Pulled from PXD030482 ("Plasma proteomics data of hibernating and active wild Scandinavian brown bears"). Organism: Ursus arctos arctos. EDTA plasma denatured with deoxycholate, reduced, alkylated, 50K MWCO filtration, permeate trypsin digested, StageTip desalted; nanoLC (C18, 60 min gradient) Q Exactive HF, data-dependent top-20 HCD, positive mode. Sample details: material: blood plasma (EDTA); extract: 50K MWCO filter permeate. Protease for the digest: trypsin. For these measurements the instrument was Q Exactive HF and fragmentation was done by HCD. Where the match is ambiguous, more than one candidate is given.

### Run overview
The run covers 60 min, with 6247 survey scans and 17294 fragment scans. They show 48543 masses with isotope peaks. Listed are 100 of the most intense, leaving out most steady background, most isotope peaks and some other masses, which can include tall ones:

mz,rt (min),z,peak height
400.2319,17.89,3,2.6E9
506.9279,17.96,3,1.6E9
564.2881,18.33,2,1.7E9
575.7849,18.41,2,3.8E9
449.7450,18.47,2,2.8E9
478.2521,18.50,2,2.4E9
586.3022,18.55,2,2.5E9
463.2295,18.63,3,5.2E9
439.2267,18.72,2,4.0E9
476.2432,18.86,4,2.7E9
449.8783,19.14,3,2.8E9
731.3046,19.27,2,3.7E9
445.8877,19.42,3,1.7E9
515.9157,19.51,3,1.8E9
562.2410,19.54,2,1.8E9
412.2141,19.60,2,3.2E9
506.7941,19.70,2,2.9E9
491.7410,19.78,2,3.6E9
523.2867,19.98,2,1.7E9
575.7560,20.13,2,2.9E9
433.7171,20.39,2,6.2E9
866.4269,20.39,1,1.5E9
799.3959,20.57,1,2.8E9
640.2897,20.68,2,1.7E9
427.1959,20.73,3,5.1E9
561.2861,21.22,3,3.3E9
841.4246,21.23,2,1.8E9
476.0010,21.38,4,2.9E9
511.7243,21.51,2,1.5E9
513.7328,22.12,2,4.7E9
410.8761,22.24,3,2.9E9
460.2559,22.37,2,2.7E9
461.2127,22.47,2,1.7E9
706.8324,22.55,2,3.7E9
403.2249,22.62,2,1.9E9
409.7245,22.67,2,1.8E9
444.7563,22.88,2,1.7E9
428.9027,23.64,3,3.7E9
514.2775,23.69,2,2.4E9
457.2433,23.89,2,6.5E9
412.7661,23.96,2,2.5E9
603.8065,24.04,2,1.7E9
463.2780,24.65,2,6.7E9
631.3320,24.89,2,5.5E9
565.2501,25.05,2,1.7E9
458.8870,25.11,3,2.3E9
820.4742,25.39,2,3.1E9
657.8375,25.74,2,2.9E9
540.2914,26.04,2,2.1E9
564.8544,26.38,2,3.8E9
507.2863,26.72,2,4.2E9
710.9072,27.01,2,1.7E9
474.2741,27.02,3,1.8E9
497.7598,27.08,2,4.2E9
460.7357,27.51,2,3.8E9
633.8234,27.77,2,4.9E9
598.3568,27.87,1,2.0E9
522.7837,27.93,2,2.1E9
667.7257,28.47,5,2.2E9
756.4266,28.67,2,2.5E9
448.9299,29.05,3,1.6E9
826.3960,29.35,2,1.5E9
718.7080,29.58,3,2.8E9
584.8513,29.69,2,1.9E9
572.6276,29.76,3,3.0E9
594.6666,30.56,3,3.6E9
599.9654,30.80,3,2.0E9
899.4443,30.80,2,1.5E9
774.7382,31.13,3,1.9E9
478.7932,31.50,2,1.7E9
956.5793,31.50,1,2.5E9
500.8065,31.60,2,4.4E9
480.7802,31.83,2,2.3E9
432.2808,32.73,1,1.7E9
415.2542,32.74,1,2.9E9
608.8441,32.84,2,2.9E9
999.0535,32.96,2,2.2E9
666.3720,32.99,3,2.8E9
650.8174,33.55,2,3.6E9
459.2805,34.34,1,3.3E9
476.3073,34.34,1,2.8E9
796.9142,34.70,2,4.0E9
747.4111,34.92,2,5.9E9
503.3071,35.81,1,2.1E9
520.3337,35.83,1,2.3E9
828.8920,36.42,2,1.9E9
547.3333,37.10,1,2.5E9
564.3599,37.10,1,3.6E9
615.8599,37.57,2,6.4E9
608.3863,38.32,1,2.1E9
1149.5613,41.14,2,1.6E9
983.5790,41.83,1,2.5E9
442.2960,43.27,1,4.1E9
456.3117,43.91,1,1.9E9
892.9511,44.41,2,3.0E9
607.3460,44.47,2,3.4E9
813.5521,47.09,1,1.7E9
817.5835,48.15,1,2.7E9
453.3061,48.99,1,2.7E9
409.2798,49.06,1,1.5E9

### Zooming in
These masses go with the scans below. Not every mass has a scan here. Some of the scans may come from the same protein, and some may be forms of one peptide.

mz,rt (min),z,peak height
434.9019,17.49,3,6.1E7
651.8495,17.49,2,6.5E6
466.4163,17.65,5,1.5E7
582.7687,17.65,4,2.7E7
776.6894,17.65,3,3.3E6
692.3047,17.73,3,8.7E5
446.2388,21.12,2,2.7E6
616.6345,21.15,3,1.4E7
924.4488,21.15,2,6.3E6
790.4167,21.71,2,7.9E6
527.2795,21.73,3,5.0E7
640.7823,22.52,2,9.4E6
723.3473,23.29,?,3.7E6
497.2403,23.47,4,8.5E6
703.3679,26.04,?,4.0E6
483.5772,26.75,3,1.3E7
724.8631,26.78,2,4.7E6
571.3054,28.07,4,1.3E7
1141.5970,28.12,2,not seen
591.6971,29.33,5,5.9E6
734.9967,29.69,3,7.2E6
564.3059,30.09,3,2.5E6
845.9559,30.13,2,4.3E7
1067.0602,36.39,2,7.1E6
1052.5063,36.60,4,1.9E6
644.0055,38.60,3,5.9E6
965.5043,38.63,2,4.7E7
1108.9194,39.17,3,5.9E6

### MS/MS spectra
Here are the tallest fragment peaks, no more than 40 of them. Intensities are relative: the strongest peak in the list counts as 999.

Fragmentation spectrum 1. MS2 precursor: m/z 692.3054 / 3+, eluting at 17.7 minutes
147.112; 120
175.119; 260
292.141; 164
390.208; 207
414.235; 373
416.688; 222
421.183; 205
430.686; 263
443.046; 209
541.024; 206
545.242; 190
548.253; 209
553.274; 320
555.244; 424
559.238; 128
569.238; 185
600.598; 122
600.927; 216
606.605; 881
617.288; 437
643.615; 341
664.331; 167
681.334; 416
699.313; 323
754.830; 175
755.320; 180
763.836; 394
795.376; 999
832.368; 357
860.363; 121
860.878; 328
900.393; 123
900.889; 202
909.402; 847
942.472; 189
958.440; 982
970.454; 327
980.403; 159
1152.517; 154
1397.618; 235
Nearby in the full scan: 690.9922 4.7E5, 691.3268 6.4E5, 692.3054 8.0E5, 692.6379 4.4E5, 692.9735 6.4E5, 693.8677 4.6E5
Shortlist:
1. GAEPGHEGSTGHYNQYSQR | very strong
Source protein: Fibronectin (FN1, A0A452SIQ8, Ursus americanus)
Peaks accounted for:
y1	175.119
int PGH	292.141
y3	390.208
int EPGH	421.183
y8 2+	548.253
y4	553.274
b12 2+	559.238
int YNQY	569.238
y16 3+	606.605
y5	681.334
y12 2+	699.313
y13-H2O 2+	754.830
y13-NH3 2+	755.320
y13 2+	763.836
y6	795.376
y14 2+	832.368
y15 2+	860.878
y16-H2O 2+	900.393
y16-NH3 2+	900.889
y16 2+	909.402
y7	958.440
b11	980.403
y9	1152.517
y12	1397.618

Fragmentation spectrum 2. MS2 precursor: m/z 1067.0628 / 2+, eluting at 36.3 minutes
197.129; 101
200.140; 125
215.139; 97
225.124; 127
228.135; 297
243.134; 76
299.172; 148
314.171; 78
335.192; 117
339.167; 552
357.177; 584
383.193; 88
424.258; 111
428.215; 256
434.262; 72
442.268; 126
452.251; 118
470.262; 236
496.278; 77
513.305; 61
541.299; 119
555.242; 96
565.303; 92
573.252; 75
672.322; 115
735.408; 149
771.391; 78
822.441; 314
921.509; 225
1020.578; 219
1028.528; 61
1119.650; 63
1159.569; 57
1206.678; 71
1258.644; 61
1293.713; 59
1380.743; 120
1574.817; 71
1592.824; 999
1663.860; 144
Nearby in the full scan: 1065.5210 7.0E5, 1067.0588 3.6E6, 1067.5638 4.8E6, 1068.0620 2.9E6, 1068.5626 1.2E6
Shortlist:
1. EINLAPDSSSVVVSGLMVSTK | very strong
Source protein: Fibronectin (FN1, A0A452SIQ8, Ursus americanus)
Peaks accounted for:
int IN-CO	200.140
a2	215.139
b2-H2O	225.124
int IN	228.135
b2	243.134
int NLA	299.172
y3	335.192
b3-H2O	339.167
b3	357.177
y4	434.262
a4	442.268
b4-H2O	452.251
b4	470.262
a5	513.305
b5	541.299
y5	565.303
int PDSSSV	573.252
y7	735.408
y8	822.441
y9	921.509
y10	1020.578
y11	1119.650
y12	1206.678
y13	1293.713
y14	1380.743
y16-H2O	1574.817
y16	1592.824
y17	1663.860

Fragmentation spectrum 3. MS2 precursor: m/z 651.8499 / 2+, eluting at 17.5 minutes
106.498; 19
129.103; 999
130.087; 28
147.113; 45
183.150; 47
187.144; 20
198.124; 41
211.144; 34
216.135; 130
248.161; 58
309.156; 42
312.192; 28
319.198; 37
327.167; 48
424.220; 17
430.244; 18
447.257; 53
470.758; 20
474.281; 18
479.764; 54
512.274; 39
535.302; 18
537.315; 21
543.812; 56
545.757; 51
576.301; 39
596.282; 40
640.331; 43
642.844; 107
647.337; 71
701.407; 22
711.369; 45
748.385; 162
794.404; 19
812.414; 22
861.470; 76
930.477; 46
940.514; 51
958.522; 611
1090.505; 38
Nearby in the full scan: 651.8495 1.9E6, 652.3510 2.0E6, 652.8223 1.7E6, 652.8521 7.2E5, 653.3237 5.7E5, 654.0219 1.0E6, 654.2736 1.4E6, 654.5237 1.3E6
Shortlist:
1. ESKPLTAEQATK | very strong
Source protein: Fibronectin (FN1, A0A452SIQ8, Ursus americanus)
Peaks accounted for:
y1-H2O	129.103
y1-NH3	130.087
y1	147.113
int PL-CO	183.150
int SK-H2O	198.124
int PL	211.144
int SK	216.135
y2	248.161
int PLT	312.192
y3	319.198
b3-H2O	327.167
b4-H2O	424.220
y4	447.257
y9-H2O 2+	470.758
y9 2+	479.764
int PLTAE	512.274
y10-NH3 2+	535.302
y10 2+	543.812
y5	576.301
int PLTAEQ	640.331
precursor-H2O 2+	642.844
y6	647.337
y7	748.385
y8	861.470
y9-H2O	940.514
y9	958.522

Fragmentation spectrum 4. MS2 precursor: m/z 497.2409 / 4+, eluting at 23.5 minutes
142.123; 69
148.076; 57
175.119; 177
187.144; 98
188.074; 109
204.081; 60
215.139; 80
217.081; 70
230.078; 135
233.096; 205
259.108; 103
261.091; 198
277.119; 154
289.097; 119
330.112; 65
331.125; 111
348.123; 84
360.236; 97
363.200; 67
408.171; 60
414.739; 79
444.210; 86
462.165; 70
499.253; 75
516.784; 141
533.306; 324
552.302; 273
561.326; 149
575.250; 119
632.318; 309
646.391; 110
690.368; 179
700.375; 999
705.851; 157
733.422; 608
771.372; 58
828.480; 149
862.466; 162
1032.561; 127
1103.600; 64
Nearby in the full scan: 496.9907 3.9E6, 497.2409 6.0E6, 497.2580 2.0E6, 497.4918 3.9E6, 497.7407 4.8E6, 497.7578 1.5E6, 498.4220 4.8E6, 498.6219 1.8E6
Shortlist:
1. ITDNMFC[+57.0215]AGFKPNEGKR at M+1 | very strong
Source protein: Prothrombin (F2, A0A8M1GH29, Ursus maritimus)
Peaks accounted for:
y1	175.119
a2	187.144
b2	215.139
int TD	217.081
int DN	230.078
int C[+57.0215]AG	289.097
int TDN	331.125
y3	360.236
y7 2+	414.739
b4	444.210
int TDNM	462.165
y9 2+	516.784
y10 2+	552.302
b5	575.250
y11 2+	632.318
y6	700.375
y12 2+	705.851
y13 2+	771.372
y9	1032.561
y10	1103.600

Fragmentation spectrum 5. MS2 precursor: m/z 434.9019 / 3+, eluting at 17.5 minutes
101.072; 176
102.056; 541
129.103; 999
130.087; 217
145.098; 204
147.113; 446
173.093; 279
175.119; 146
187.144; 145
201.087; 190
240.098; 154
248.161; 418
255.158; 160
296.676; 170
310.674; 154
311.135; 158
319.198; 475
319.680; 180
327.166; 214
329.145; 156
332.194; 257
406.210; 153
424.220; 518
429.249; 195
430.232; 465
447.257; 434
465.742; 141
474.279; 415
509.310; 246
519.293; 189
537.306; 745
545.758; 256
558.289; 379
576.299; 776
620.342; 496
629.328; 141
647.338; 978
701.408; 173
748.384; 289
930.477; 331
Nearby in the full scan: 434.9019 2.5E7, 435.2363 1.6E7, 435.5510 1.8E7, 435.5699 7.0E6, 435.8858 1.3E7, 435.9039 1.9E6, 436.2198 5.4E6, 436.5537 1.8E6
Same neutral mass as scan 3, at another charge and at about the same time. Shared peaks include that scan's y1, y2, y3, y4, y5, y6 and y7.
Shortlist:
1. ESKPLTAEQATK | very strong
Source protein: Fibronectin (FN1, A0A452SIQ8, Ursus americanus)
Peaks accounted for:
imm. Q	101.072
a1	102.056
y1-H2O	129.103
y1-NH3	130.087
y1	147.113
b3 2+	173.093
int AE	201.087
y2	248.161
int AEQ-H2O	311.135
y3	319.198
b6-H2O 2+	319.680
b3-H2O	327.166
int AEQ	329.145
b4-H2O	424.220
y4-H2O	429.249
y4-NH3	430.232
y4	447.257
b5-H2O	537.306
y5-H2O	558.289
y5	576.299
y6-H2O	629.328
y6	647.338
y7	748.384

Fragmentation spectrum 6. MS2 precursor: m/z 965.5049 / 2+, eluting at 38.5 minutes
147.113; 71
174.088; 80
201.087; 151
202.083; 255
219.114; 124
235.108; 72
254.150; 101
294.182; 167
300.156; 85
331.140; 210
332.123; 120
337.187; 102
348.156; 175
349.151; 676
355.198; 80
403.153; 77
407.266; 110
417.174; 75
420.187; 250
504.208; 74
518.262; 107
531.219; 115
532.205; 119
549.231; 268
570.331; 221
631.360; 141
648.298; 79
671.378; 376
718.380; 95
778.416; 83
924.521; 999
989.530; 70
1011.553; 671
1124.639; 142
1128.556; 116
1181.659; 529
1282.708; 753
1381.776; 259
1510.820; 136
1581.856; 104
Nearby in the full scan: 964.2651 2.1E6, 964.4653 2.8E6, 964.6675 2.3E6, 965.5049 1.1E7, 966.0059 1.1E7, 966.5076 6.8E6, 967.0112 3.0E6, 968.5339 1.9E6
Shortlist:
1. NSFAEVTGLSPGVTYLFK | very strong
Source protein: Fibronectin (FN1, A0A452SIQ8, Ursus americanus)
Peaks accounted for:
y1	147.113
a2	174.088
int AE	201.087
b2	202.083
int FA	219.114
int SF	235.108
int PGV	254.150
y2	294.182
int AEV	300.156
b3-H2O	331.140
b3-NH3	332.123
int FAE	348.156
b3	349.151
int GLSP	355.198
y3	407.266
b4	420.187
int PGVTY	518.262
b5-H2O	531.219
b5-NH3	532.205
b5	549.231
y4	570.331
b6	648.298
y5	671.378
y8	924.521
y9	1011.553
y10	1124.639
y11	1181.659
y12	1282.708
y13	1381.776
y14	1510.820
y15	1581.856

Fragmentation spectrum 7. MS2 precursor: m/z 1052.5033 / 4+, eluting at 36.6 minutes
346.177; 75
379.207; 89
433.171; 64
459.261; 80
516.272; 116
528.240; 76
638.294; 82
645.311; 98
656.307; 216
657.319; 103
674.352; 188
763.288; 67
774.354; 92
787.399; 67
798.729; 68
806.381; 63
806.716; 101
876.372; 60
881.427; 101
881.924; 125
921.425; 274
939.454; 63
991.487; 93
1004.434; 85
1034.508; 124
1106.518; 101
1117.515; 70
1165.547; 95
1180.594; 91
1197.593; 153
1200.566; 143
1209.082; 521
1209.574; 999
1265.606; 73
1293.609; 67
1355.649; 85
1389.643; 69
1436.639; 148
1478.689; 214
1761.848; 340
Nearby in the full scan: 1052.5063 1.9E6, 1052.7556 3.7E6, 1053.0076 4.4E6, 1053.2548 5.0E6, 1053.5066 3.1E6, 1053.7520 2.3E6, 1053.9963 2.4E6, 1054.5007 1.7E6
Shortlist:
1. TPFITNPGYDTGN[+0.9840]GIQLPGTSGQQPSVGQQMIFEEHGFR | strong
Source protein: Fibronectin (FN1, A0A452SIQ8, Ursus americanus)
Peaks accounted for:
b3	346.177
y3	379.207
int PGYD	433.171
b4	459.261
y4	516.272
int PGTSGQ	528.240
y5	645.311
b6-NH3	657.319
b6	674.352
y6	774.354
y22 3+	806.381
y22 3+ isotope	806.716
y15 2+	881.427
y15 2+ isotope	881.924
y7	921.425
b9	991.487
y8	1034.508
b10	1106.518
y9	1165.547
y22-NH3 2+	1200.566
y22 2+	1209.082
y22 2+ isotope	1209.574
y23 2+	1265.606
y10	1293.609
b14	1436.639
y12	1478.689
y15	1761.848

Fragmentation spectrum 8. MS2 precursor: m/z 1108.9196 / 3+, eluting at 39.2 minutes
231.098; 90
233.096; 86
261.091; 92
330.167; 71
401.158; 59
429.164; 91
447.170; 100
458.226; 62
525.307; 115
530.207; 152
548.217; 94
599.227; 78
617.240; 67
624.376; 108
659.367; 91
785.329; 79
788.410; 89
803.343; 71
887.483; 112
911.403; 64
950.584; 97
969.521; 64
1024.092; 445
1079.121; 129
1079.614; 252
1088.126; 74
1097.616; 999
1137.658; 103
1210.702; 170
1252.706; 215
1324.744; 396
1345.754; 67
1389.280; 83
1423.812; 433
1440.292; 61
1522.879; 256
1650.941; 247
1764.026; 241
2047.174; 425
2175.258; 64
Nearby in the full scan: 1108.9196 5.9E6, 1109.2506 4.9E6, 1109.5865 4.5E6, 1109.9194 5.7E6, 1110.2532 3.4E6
Shortlist:
1. EMWTSSVTEVQPSVLQVVNLPIVERPVC[+57.0215]K | very strong
Source protein: Prothrombin (F2, A0A8M1GH29, Ursus maritimus)
Peaks accounted for:
int TE	231.098
a2	233.096
b2	261.091
int VTE	330.167
b3-H2O	429.164
b3	447.170
int TEVQ	458.226
int PSVLQ	525.307
b4-H2O	530.207
b4	548.217
b5-H2O	617.240
int PSVLQV	624.376
y5	659.367
y6	788.410
b7-H2O	803.343
y7	887.483
y18 2+	1024.092
y19-H2O 2+	1079.121
y9-H2O	1079.614
y19 2+	1088.126
y9	1097.616
y20 2+	1137.658
y10	1210.702
y22 2+	1252.706
y11	1324.744
y24 2+	1345.754
y25 2+	1389.280
y12	1423.812
y13	1522.879
y14	1650.941
y15	1764.026
y18	2047.174

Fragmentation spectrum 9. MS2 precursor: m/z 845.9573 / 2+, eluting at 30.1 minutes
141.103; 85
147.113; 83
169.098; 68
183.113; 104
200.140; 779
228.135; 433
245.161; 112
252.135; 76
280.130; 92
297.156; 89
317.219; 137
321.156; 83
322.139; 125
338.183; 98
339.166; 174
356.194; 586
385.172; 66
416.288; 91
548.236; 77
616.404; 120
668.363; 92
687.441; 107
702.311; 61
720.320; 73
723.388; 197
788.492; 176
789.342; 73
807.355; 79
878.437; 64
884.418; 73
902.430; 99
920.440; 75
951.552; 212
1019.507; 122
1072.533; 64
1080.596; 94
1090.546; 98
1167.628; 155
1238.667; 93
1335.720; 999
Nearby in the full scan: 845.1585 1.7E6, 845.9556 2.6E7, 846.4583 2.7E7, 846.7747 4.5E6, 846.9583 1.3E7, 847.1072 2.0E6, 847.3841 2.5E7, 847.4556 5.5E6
Shortlist:
1. NLQPASEYTASLVAVK | very strong
Source protein: Fibronectin (FN1, A0A452SIQ8, Ursus americanus)
Peaks accounted for:
int PA-CO	141.103
y1	147.113
int PA	169.098
a2	200.140
b2	228.135
int QPA	297.156
y3	317.219
b3-H2O	338.183
b3-NH3	339.166
b3	356.194
int PASE	385.172
y4	416.288
int PASEY	548.236
y6	616.404
y13 2+	668.363
y7	687.441
y14-H2O 2+	723.388
y8	788.492
y9	951.552
y10	1080.596
y11	1167.628
y12	1238.667
y13	1335.720

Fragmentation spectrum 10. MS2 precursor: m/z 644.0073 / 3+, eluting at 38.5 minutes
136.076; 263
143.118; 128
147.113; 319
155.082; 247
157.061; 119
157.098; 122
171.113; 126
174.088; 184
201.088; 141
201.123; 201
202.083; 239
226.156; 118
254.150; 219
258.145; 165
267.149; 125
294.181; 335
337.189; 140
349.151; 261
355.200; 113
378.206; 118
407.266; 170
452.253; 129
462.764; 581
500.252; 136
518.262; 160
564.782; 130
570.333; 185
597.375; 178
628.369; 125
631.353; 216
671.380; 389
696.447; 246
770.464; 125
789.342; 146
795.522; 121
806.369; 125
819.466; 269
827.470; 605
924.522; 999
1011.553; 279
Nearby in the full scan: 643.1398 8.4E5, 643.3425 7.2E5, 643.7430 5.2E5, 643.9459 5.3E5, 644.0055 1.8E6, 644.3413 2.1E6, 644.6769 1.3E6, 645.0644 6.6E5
Same neutral mass as scan 6, at another charge and at about the same time. Shared peaks include scan 6's b3, y1, y2, y3, y4, y5, y8 and y9.
Shortlist:
1. NSFAEVTGLSPGVTYLFK | very strong
Source protein: Fibronectin (FN1, A0A452SIQ8, Ursus americanus)
Peaks accounted for:
imm. Y	136.076
int GL-CO	143.118
y1	147.113
int PG	155.082
int GV	157.098
int GL	171.113
a2	174.088
int AE	201.088
int VT	201.123
b2	202.083
int PGV	254.150
int VTG	258.145
y2	294.181
b3	349.151
int GLSP	355.200
int TYL	378.206
y3	407.266
y8 2+	462.764
int PGVTY	518.262
y4	570.333
y5	671.380
b8-NH3	789.342
b8	806.369
y7	827.470
y8	924.522
y9	1011.553

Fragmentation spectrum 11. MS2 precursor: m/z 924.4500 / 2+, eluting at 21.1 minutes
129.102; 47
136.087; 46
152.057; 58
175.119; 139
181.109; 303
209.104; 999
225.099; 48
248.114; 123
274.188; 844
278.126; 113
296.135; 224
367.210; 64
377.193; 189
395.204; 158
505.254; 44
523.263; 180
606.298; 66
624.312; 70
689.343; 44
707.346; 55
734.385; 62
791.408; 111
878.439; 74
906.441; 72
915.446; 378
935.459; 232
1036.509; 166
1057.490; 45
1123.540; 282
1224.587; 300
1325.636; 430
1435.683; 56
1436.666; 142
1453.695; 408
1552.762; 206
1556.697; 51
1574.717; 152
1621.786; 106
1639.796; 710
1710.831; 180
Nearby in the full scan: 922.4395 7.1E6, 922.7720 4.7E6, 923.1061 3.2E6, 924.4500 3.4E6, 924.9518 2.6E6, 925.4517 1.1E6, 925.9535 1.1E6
Shortlist:
1. HASVQTTSTGSGPFTDVR | very strong
Source protein: Fibronectin (FN1, A0A452SIQ8, Ursus americanus)
Peaks accounted for:
y1	175.119
a2	181.109
b2	209.104
y2	274.188
b3-H2O	278.126
b3	296.135
a4	367.210
b4-H2O	377.193
b4	395.204
b5-H2O	505.254
b5	523.263
b6-H2O	606.298
b6	624.312
b7-H2O	707.346
y6	734.385
y7	791.408
y8	878.439
precursor-H2O 2+	915.446
y9	935.459
y10	1036.509
b11	1057.490
y11	1123.540
y12	1224.587
y13	1325.636
y14-H2O	1435.683
y14-NH3	1436.666
y14	1453.695
y15	1552.762
b16-H2O	1556.697
b16	1574.717
y16-H2O	1621.786
y16	1639.796
y17	1710.831

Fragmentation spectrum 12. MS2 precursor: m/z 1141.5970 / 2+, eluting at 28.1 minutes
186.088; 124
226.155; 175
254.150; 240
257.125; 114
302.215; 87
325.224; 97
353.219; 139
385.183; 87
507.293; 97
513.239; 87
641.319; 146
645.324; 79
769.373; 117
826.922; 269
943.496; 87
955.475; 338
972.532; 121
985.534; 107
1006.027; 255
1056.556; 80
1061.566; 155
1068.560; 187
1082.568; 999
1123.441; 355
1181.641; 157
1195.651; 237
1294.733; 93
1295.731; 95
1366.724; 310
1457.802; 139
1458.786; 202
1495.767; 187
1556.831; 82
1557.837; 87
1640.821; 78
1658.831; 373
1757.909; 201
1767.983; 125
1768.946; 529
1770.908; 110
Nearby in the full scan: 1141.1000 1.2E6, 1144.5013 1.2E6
Shortlist:
1. GLTPGVVYEGQLISVQHYGHK | very strong
Source protein: Fibronectin (FN1, A0A452SIQ8, Ursus americanus)
Peaks accounted for:
b3-H2O	254.150
int PGVV	353.219
b6-H2O	507.293
y5	641.319
int PGVVYE	645.324
y6	769.373
y8	955.475
y18 2+	1006.027
y19 2+	1056.556
y9	1068.560
y10	1181.641
y12	1366.724
y13	1495.767
y14-H2O	1640.821
y14	1658.831
y15	1757.909

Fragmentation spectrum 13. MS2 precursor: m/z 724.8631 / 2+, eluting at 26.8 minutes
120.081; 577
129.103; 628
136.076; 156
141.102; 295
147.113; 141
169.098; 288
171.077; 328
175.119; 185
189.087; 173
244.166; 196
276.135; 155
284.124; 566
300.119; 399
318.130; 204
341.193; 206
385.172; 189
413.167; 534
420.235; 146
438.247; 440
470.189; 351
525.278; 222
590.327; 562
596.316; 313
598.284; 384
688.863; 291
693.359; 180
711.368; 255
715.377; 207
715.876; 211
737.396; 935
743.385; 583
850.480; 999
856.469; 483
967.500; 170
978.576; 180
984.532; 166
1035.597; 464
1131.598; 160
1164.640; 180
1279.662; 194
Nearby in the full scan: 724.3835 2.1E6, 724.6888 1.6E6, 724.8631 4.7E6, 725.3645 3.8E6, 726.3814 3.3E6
Shortlist:
1. STEFQLFASPHGK | very strong
Source protein: Inhibitor of carbonic anhydrase isoform X1 (LOC103678998, A0A384DI55, Ursus maritimus)
Peaks accounted for:
imm. F	120.081
y1-H2O	129.103
y1	147.113
b2-H2O	171.077
b2	189.087
b3-H2O	300.119
b3	318.130
y3	341.193
y4-H2O	420.235
y4	438.247
y5	525.278
y6	596.316
y7	743.385
y8	856.469
y9-NH3	967.500
y9	984.532
y10	1131.598

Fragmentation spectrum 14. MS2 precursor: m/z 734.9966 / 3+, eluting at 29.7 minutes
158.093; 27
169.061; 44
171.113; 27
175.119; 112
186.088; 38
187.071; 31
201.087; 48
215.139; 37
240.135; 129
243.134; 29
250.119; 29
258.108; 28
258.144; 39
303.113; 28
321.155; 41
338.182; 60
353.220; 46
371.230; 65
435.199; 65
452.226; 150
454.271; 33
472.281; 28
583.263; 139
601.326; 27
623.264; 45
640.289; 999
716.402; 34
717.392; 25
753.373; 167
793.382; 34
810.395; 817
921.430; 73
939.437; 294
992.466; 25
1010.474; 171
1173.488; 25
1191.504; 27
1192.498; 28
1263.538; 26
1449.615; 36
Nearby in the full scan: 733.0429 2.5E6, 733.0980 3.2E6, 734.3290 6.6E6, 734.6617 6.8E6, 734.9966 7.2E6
Shortlist:
1. EKLTECLEGSCAEGLGMNYR | strong
Source protein: Prothrombin (F2, A0A8M1GH29, Ursus maritimus)
Peaks accounted for:
y1-NH3	158.093
int EG-H2O	169.061
int GL	171.113
y1	175.119
int EG	187.071
int AE	201.087
int LT	215.139
b2-H2O	240.135
int LE	243.134
int AEG	258.108
b2	258.144
int GMN	303.113
y2-NH3	321.155
y2	338.182
b3-H2O	353.220
b3	371.230
y3-NH3	435.199
y3	452.226
b4-H2O	454.271
b4	472.281
y4	583.263
b5	601.326
y5-NH3	623.264
y5	640.289
y6	753.373
y7	810.395
y8-H2O	921.430
y8	939.437
y9-H2O	992.466
y9	1010.474

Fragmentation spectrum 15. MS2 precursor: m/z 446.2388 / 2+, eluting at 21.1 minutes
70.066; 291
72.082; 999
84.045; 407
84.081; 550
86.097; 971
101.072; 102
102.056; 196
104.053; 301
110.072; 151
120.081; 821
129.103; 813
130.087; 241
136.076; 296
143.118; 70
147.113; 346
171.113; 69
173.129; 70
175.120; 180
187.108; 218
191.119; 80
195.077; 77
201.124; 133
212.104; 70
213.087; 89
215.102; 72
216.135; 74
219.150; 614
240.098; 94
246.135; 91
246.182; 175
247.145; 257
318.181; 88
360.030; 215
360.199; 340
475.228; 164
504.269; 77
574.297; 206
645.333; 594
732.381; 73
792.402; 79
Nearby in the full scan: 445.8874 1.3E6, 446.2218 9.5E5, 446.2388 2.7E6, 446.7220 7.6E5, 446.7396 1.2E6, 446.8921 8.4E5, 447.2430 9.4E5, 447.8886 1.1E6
Shortlist:
1. VFAVN[+0.9840]QGR | very strong
Source protein: Fibronectin (FN1, A0A452SIQ8, Ursus americanus)
Peaks accounted for:
imm. V	72.082
imm. Q-NH3	84.045
imm. Q	101.072
imm. F	120.081
int AV-CO	143.118
int AV	171.113
y1	175.120
int VN[+0.9840]-CO	187.108
int VN[+0.9840]	215.102
a2	219.150
b2	247.145
b3	318.181
y3	360.199
y4	475.228
y5	574.297
y6	645.333
y7	792.402

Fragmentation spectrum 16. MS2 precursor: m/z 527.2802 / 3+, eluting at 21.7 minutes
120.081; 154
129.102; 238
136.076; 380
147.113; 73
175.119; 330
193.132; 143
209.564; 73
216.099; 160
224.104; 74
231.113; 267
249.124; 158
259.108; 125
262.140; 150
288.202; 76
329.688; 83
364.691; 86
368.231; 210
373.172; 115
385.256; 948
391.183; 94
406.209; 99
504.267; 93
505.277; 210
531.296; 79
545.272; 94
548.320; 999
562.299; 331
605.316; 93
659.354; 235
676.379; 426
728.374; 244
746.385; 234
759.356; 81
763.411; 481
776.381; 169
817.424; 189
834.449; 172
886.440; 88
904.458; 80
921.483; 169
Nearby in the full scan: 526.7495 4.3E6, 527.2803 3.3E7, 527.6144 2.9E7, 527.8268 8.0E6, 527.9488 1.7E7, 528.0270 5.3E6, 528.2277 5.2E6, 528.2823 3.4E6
Shortlist:
1. KYNVGPSASQYPLR | very strong
Source protein: Fibronectin (FN1, A0A452SIQ8, Ursus americanus)
Peaks accounted for:
imm. Y	136.076
y1	175.119
y3 2+	193.132
int SQ	216.099
y2	288.202
b7-H2O 2+	364.691
y3-NH3	368.231
y3	385.256
b3	406.209
b4	505.277
y4-NH3	531.296
b5-NH3	545.272
y4	548.320
b5	562.299
b6	659.354
y5	676.379
b7-H2O	728.374
b7	746.385
y6	763.411
b8	817.424
y7	834.449
b9-H2O	886.440
b9	904.458
y8	921.483
Probably co-isolated: EFGNTLEDK (2+), giving y1 147.113, y2 262.140, y3 391.183, y4 504.267, y5 605.316, y7 776.381

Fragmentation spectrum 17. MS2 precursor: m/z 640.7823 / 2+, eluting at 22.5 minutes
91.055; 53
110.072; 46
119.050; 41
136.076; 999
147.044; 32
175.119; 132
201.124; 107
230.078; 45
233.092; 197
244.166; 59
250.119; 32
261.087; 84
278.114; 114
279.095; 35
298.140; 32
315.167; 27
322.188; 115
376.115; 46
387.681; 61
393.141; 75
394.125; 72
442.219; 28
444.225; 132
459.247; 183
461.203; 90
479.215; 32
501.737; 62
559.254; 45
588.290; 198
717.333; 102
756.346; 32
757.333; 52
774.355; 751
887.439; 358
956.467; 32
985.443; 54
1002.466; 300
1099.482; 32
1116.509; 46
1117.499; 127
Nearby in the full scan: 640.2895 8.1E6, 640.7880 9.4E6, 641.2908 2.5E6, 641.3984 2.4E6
Shortlist: unassigned

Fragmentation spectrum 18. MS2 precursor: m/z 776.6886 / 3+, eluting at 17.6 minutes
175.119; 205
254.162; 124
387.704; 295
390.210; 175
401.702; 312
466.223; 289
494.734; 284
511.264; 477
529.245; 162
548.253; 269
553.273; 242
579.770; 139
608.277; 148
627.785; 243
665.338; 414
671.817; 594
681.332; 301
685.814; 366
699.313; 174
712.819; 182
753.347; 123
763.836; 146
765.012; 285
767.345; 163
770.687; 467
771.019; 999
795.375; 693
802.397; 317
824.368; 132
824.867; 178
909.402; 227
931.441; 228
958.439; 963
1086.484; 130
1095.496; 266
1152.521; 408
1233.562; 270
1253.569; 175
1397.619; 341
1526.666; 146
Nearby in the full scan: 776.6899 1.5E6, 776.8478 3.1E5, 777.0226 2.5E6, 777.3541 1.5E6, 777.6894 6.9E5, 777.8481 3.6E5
Against scan 1, this peptide measures about 253.15 Da heavier. The peaks in common include scan 1's y6, y7, y8 2+, y9, y12, y12 2+, y13 2+ and y16 2+. Shifted by that mass, divided by the ion's charge: scan 1's b11 to 1233.562 (b13 here), b12 2+ to 685.814 (b14 2+ here).
Shortlist:
1. RPGAEPGHEGSTGHYNQYSQR | very strong
Source protein: Fibronectin (FN1, A0A452SIQ8, Ursus americanus)
Peaks accounted for:
y1	175.119
b2	254.162
y3	390.210
b8 2+	401.702
b9 2+	466.223
b10 2+	494.734
b5	511.264
b11-H2O 2+	529.245
y8 2+	548.253
y4	553.273
b12-H2O 2+	579.770
b13-H2O 2+	608.277
b7	665.338
y5	681.332
b14 2+	685.814
y12 2+	699.313
y13 2+	763.836
b15 2+	767.345
precursor-H2O 3+	770.687
precursor-NH3 3+	771.019
y6	795.375
b8	802.397
b16 2+	824.368
b16 2+ isotope	824.867
y16 2+	909.402
b9	931.441
y7	958.439
y20 2+	1086.484
y8	1095.496
y9	1152.521
b13	1233.562
y10	1253.569
y12	1397.619
y13	1526.666

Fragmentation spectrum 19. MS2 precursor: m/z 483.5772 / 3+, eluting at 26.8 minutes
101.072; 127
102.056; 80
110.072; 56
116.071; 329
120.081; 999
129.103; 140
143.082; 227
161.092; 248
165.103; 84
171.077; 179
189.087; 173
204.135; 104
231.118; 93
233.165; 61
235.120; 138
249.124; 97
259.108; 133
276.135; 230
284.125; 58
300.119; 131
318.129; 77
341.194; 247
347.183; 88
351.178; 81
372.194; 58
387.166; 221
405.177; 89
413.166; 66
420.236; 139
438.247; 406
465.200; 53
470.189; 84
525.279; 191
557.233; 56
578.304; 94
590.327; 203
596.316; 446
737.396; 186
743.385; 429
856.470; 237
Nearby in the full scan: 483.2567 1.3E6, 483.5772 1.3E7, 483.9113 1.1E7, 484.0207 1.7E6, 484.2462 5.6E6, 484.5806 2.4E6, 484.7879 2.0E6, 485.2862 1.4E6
Same neutral mass as scan 13, in a different charge state and at about the same time. The peaks in common include scan 13's b2, b3, y3, y4, y5, y6, y7 and y8.
Shortlist:
1. STEFQLFASPHGK | very strong
Source protein: Inhibitor of carbonic anhydrase isoform X1 (LOC103678998, A0A384DI55, Ursus maritimus)
Peaks accounted for:
imm. Q	101.072
imm. E	102.056
imm. H	110.072
imm. F	120.081
y1-H2O	129.103
a2	161.092
b2-H2O	171.077
b2	189.087
y2	204.135
int PH	235.120
int FQ	276.135
b3-H2O	300.119
b3	318.129
y3	341.194
y7 2+	372.194
int EFQ-H2O	387.166
int EFQ	405.177
y4-H2O	420.236
y4	438.247
b4	465.200
y5	525.279
y6-H2O	578.304
y6	596.316
y7	743.385
y8	856.470

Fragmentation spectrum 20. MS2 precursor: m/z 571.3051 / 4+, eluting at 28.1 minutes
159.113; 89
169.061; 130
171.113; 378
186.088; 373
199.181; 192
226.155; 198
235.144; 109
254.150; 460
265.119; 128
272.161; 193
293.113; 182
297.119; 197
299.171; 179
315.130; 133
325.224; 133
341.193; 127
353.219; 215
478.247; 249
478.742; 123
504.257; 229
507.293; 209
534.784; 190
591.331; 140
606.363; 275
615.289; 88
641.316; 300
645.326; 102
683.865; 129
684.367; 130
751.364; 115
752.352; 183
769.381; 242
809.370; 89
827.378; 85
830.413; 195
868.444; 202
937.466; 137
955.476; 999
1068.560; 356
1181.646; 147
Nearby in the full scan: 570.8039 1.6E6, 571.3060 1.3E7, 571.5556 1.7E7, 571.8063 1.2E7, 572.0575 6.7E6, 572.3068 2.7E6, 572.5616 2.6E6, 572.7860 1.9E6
Same neutral mass as scan 12, at another charge and at about the same time. Recurring here: that scan's y5, y6, y8, y9 and y10.
Shortlist:
1. GLTPGVVYEGQLISVQHYGHK | very strong
Source protein: Fibronectin (FN1, A0A452SIQ8, Ursus americanus)
Peaks accounted for:
b2	171.113
int GQ	186.088
b3-H2O	254.150
int YE-CO	265.119
b3	272.161
int YE	293.113
int EGQ-H2O	297.119
int GQL	299.171
int EGQ	315.130
y3	341.193
int PGVV	353.219
y8 2+	478.247
y4	504.257
b6-H2O	507.293
y9 2+	534.784
y10 2+	591.331
b7-H2O	606.363
y5	641.316
int PGVVYE	645.326
y12 2+	683.865
y12 2+ isotope	684.367
y6-NH3	752.352
y6	769.381
y7	868.444
y8-H2O	937.466
y8	955.476
y9	1068.560
y10	1181.646

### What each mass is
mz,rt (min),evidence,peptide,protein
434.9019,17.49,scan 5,ESKPLTAEQATK,FN1
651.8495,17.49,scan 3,ESKPLTAEQATK,FN1
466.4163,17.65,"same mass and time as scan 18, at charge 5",RPGAEPGHEGSTGHYNQYSQR,FN1
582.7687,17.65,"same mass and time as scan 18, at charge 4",RPGAEPGHEGSTGHYNQYSQR,FN1
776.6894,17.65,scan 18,RPGAEPGHEGSTGHYNQYSQR,FN1
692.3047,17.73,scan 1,GAEPGHEGSTGHYNQYSQR,FN1
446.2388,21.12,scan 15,VFAVN[+0.9840]QGR,FN1
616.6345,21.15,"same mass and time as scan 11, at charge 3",HASVQTTSTGSGPFTDVR,FN1
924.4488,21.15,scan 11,HASVQTTSTGSGPFTDVR,FN1
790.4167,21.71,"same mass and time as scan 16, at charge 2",KYNVGPSASQYPLR,FN1
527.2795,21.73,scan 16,KYNVGPSASQYPLR,FN1
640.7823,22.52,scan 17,unknown,-
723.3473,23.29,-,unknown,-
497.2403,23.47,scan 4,ITDNMFC[+57.0215]AGFKPNEGKR at M+1,Prothrombin (A0A8M1GH29)
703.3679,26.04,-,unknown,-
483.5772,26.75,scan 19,STEFQLFASPHGK,Inhibitor of carbonic anhydrase isoform X1 (A0A384DI55)
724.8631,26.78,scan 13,STEFQLFASPHGK,Inhibitor of carbonic anhydrase isoform X1 (A0A384DI55)
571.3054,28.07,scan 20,GLTPGVVYEGQLISVQHYGHK,FN1
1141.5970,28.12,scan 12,GLTPGVVYEGQLISVQHYGHK,FN1
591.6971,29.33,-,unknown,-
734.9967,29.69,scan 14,EKLTECLEGSCAEGLGMNYR,Prothrombin (A0A8M1GH29)
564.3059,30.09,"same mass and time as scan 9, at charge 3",NLQPASEYTASLVAVK,FN1
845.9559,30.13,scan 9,NLQPASEYTASLVAVK,FN1
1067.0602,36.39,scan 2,EINLAPDSSSVVVSGLMVSTK,FN1
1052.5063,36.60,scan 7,TPFITNPGYDTGN[+0.9840]GIQLPGTSGQQPSVGQQMIFEEHGFR,FN1
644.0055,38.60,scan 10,NSFAEVTGLSPGVTYLFK,FN1
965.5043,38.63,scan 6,NSFAEVTGLSPGVTYLFK,FN1
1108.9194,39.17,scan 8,EMWTSSVTEVQPSVLQVVNLPIVERPVC[+57.0215]K,Prothrombin (A0A8M1GH29)

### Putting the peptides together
- Scans 1, 2, 3, 5, 6, 7, 9, 10, 11, 12, 15, 16, 18 and 20: 11 peptides of Fibronectin (FN1, A0A452SIQ8, Ursus americanus). These scans cover residues 273-290, 670-690, 959-996, 1041-1070, 1767-1787, 2020-2058 and 2335-2355 of its 2385 residues.
- Scans 4, 8 and 14: 3 peptides of Prothrombin (F2, A0A8M1GH29, Ursus maritimus). These scans cover residues 100-119, 510-538 and 545-561 of its 623 residues.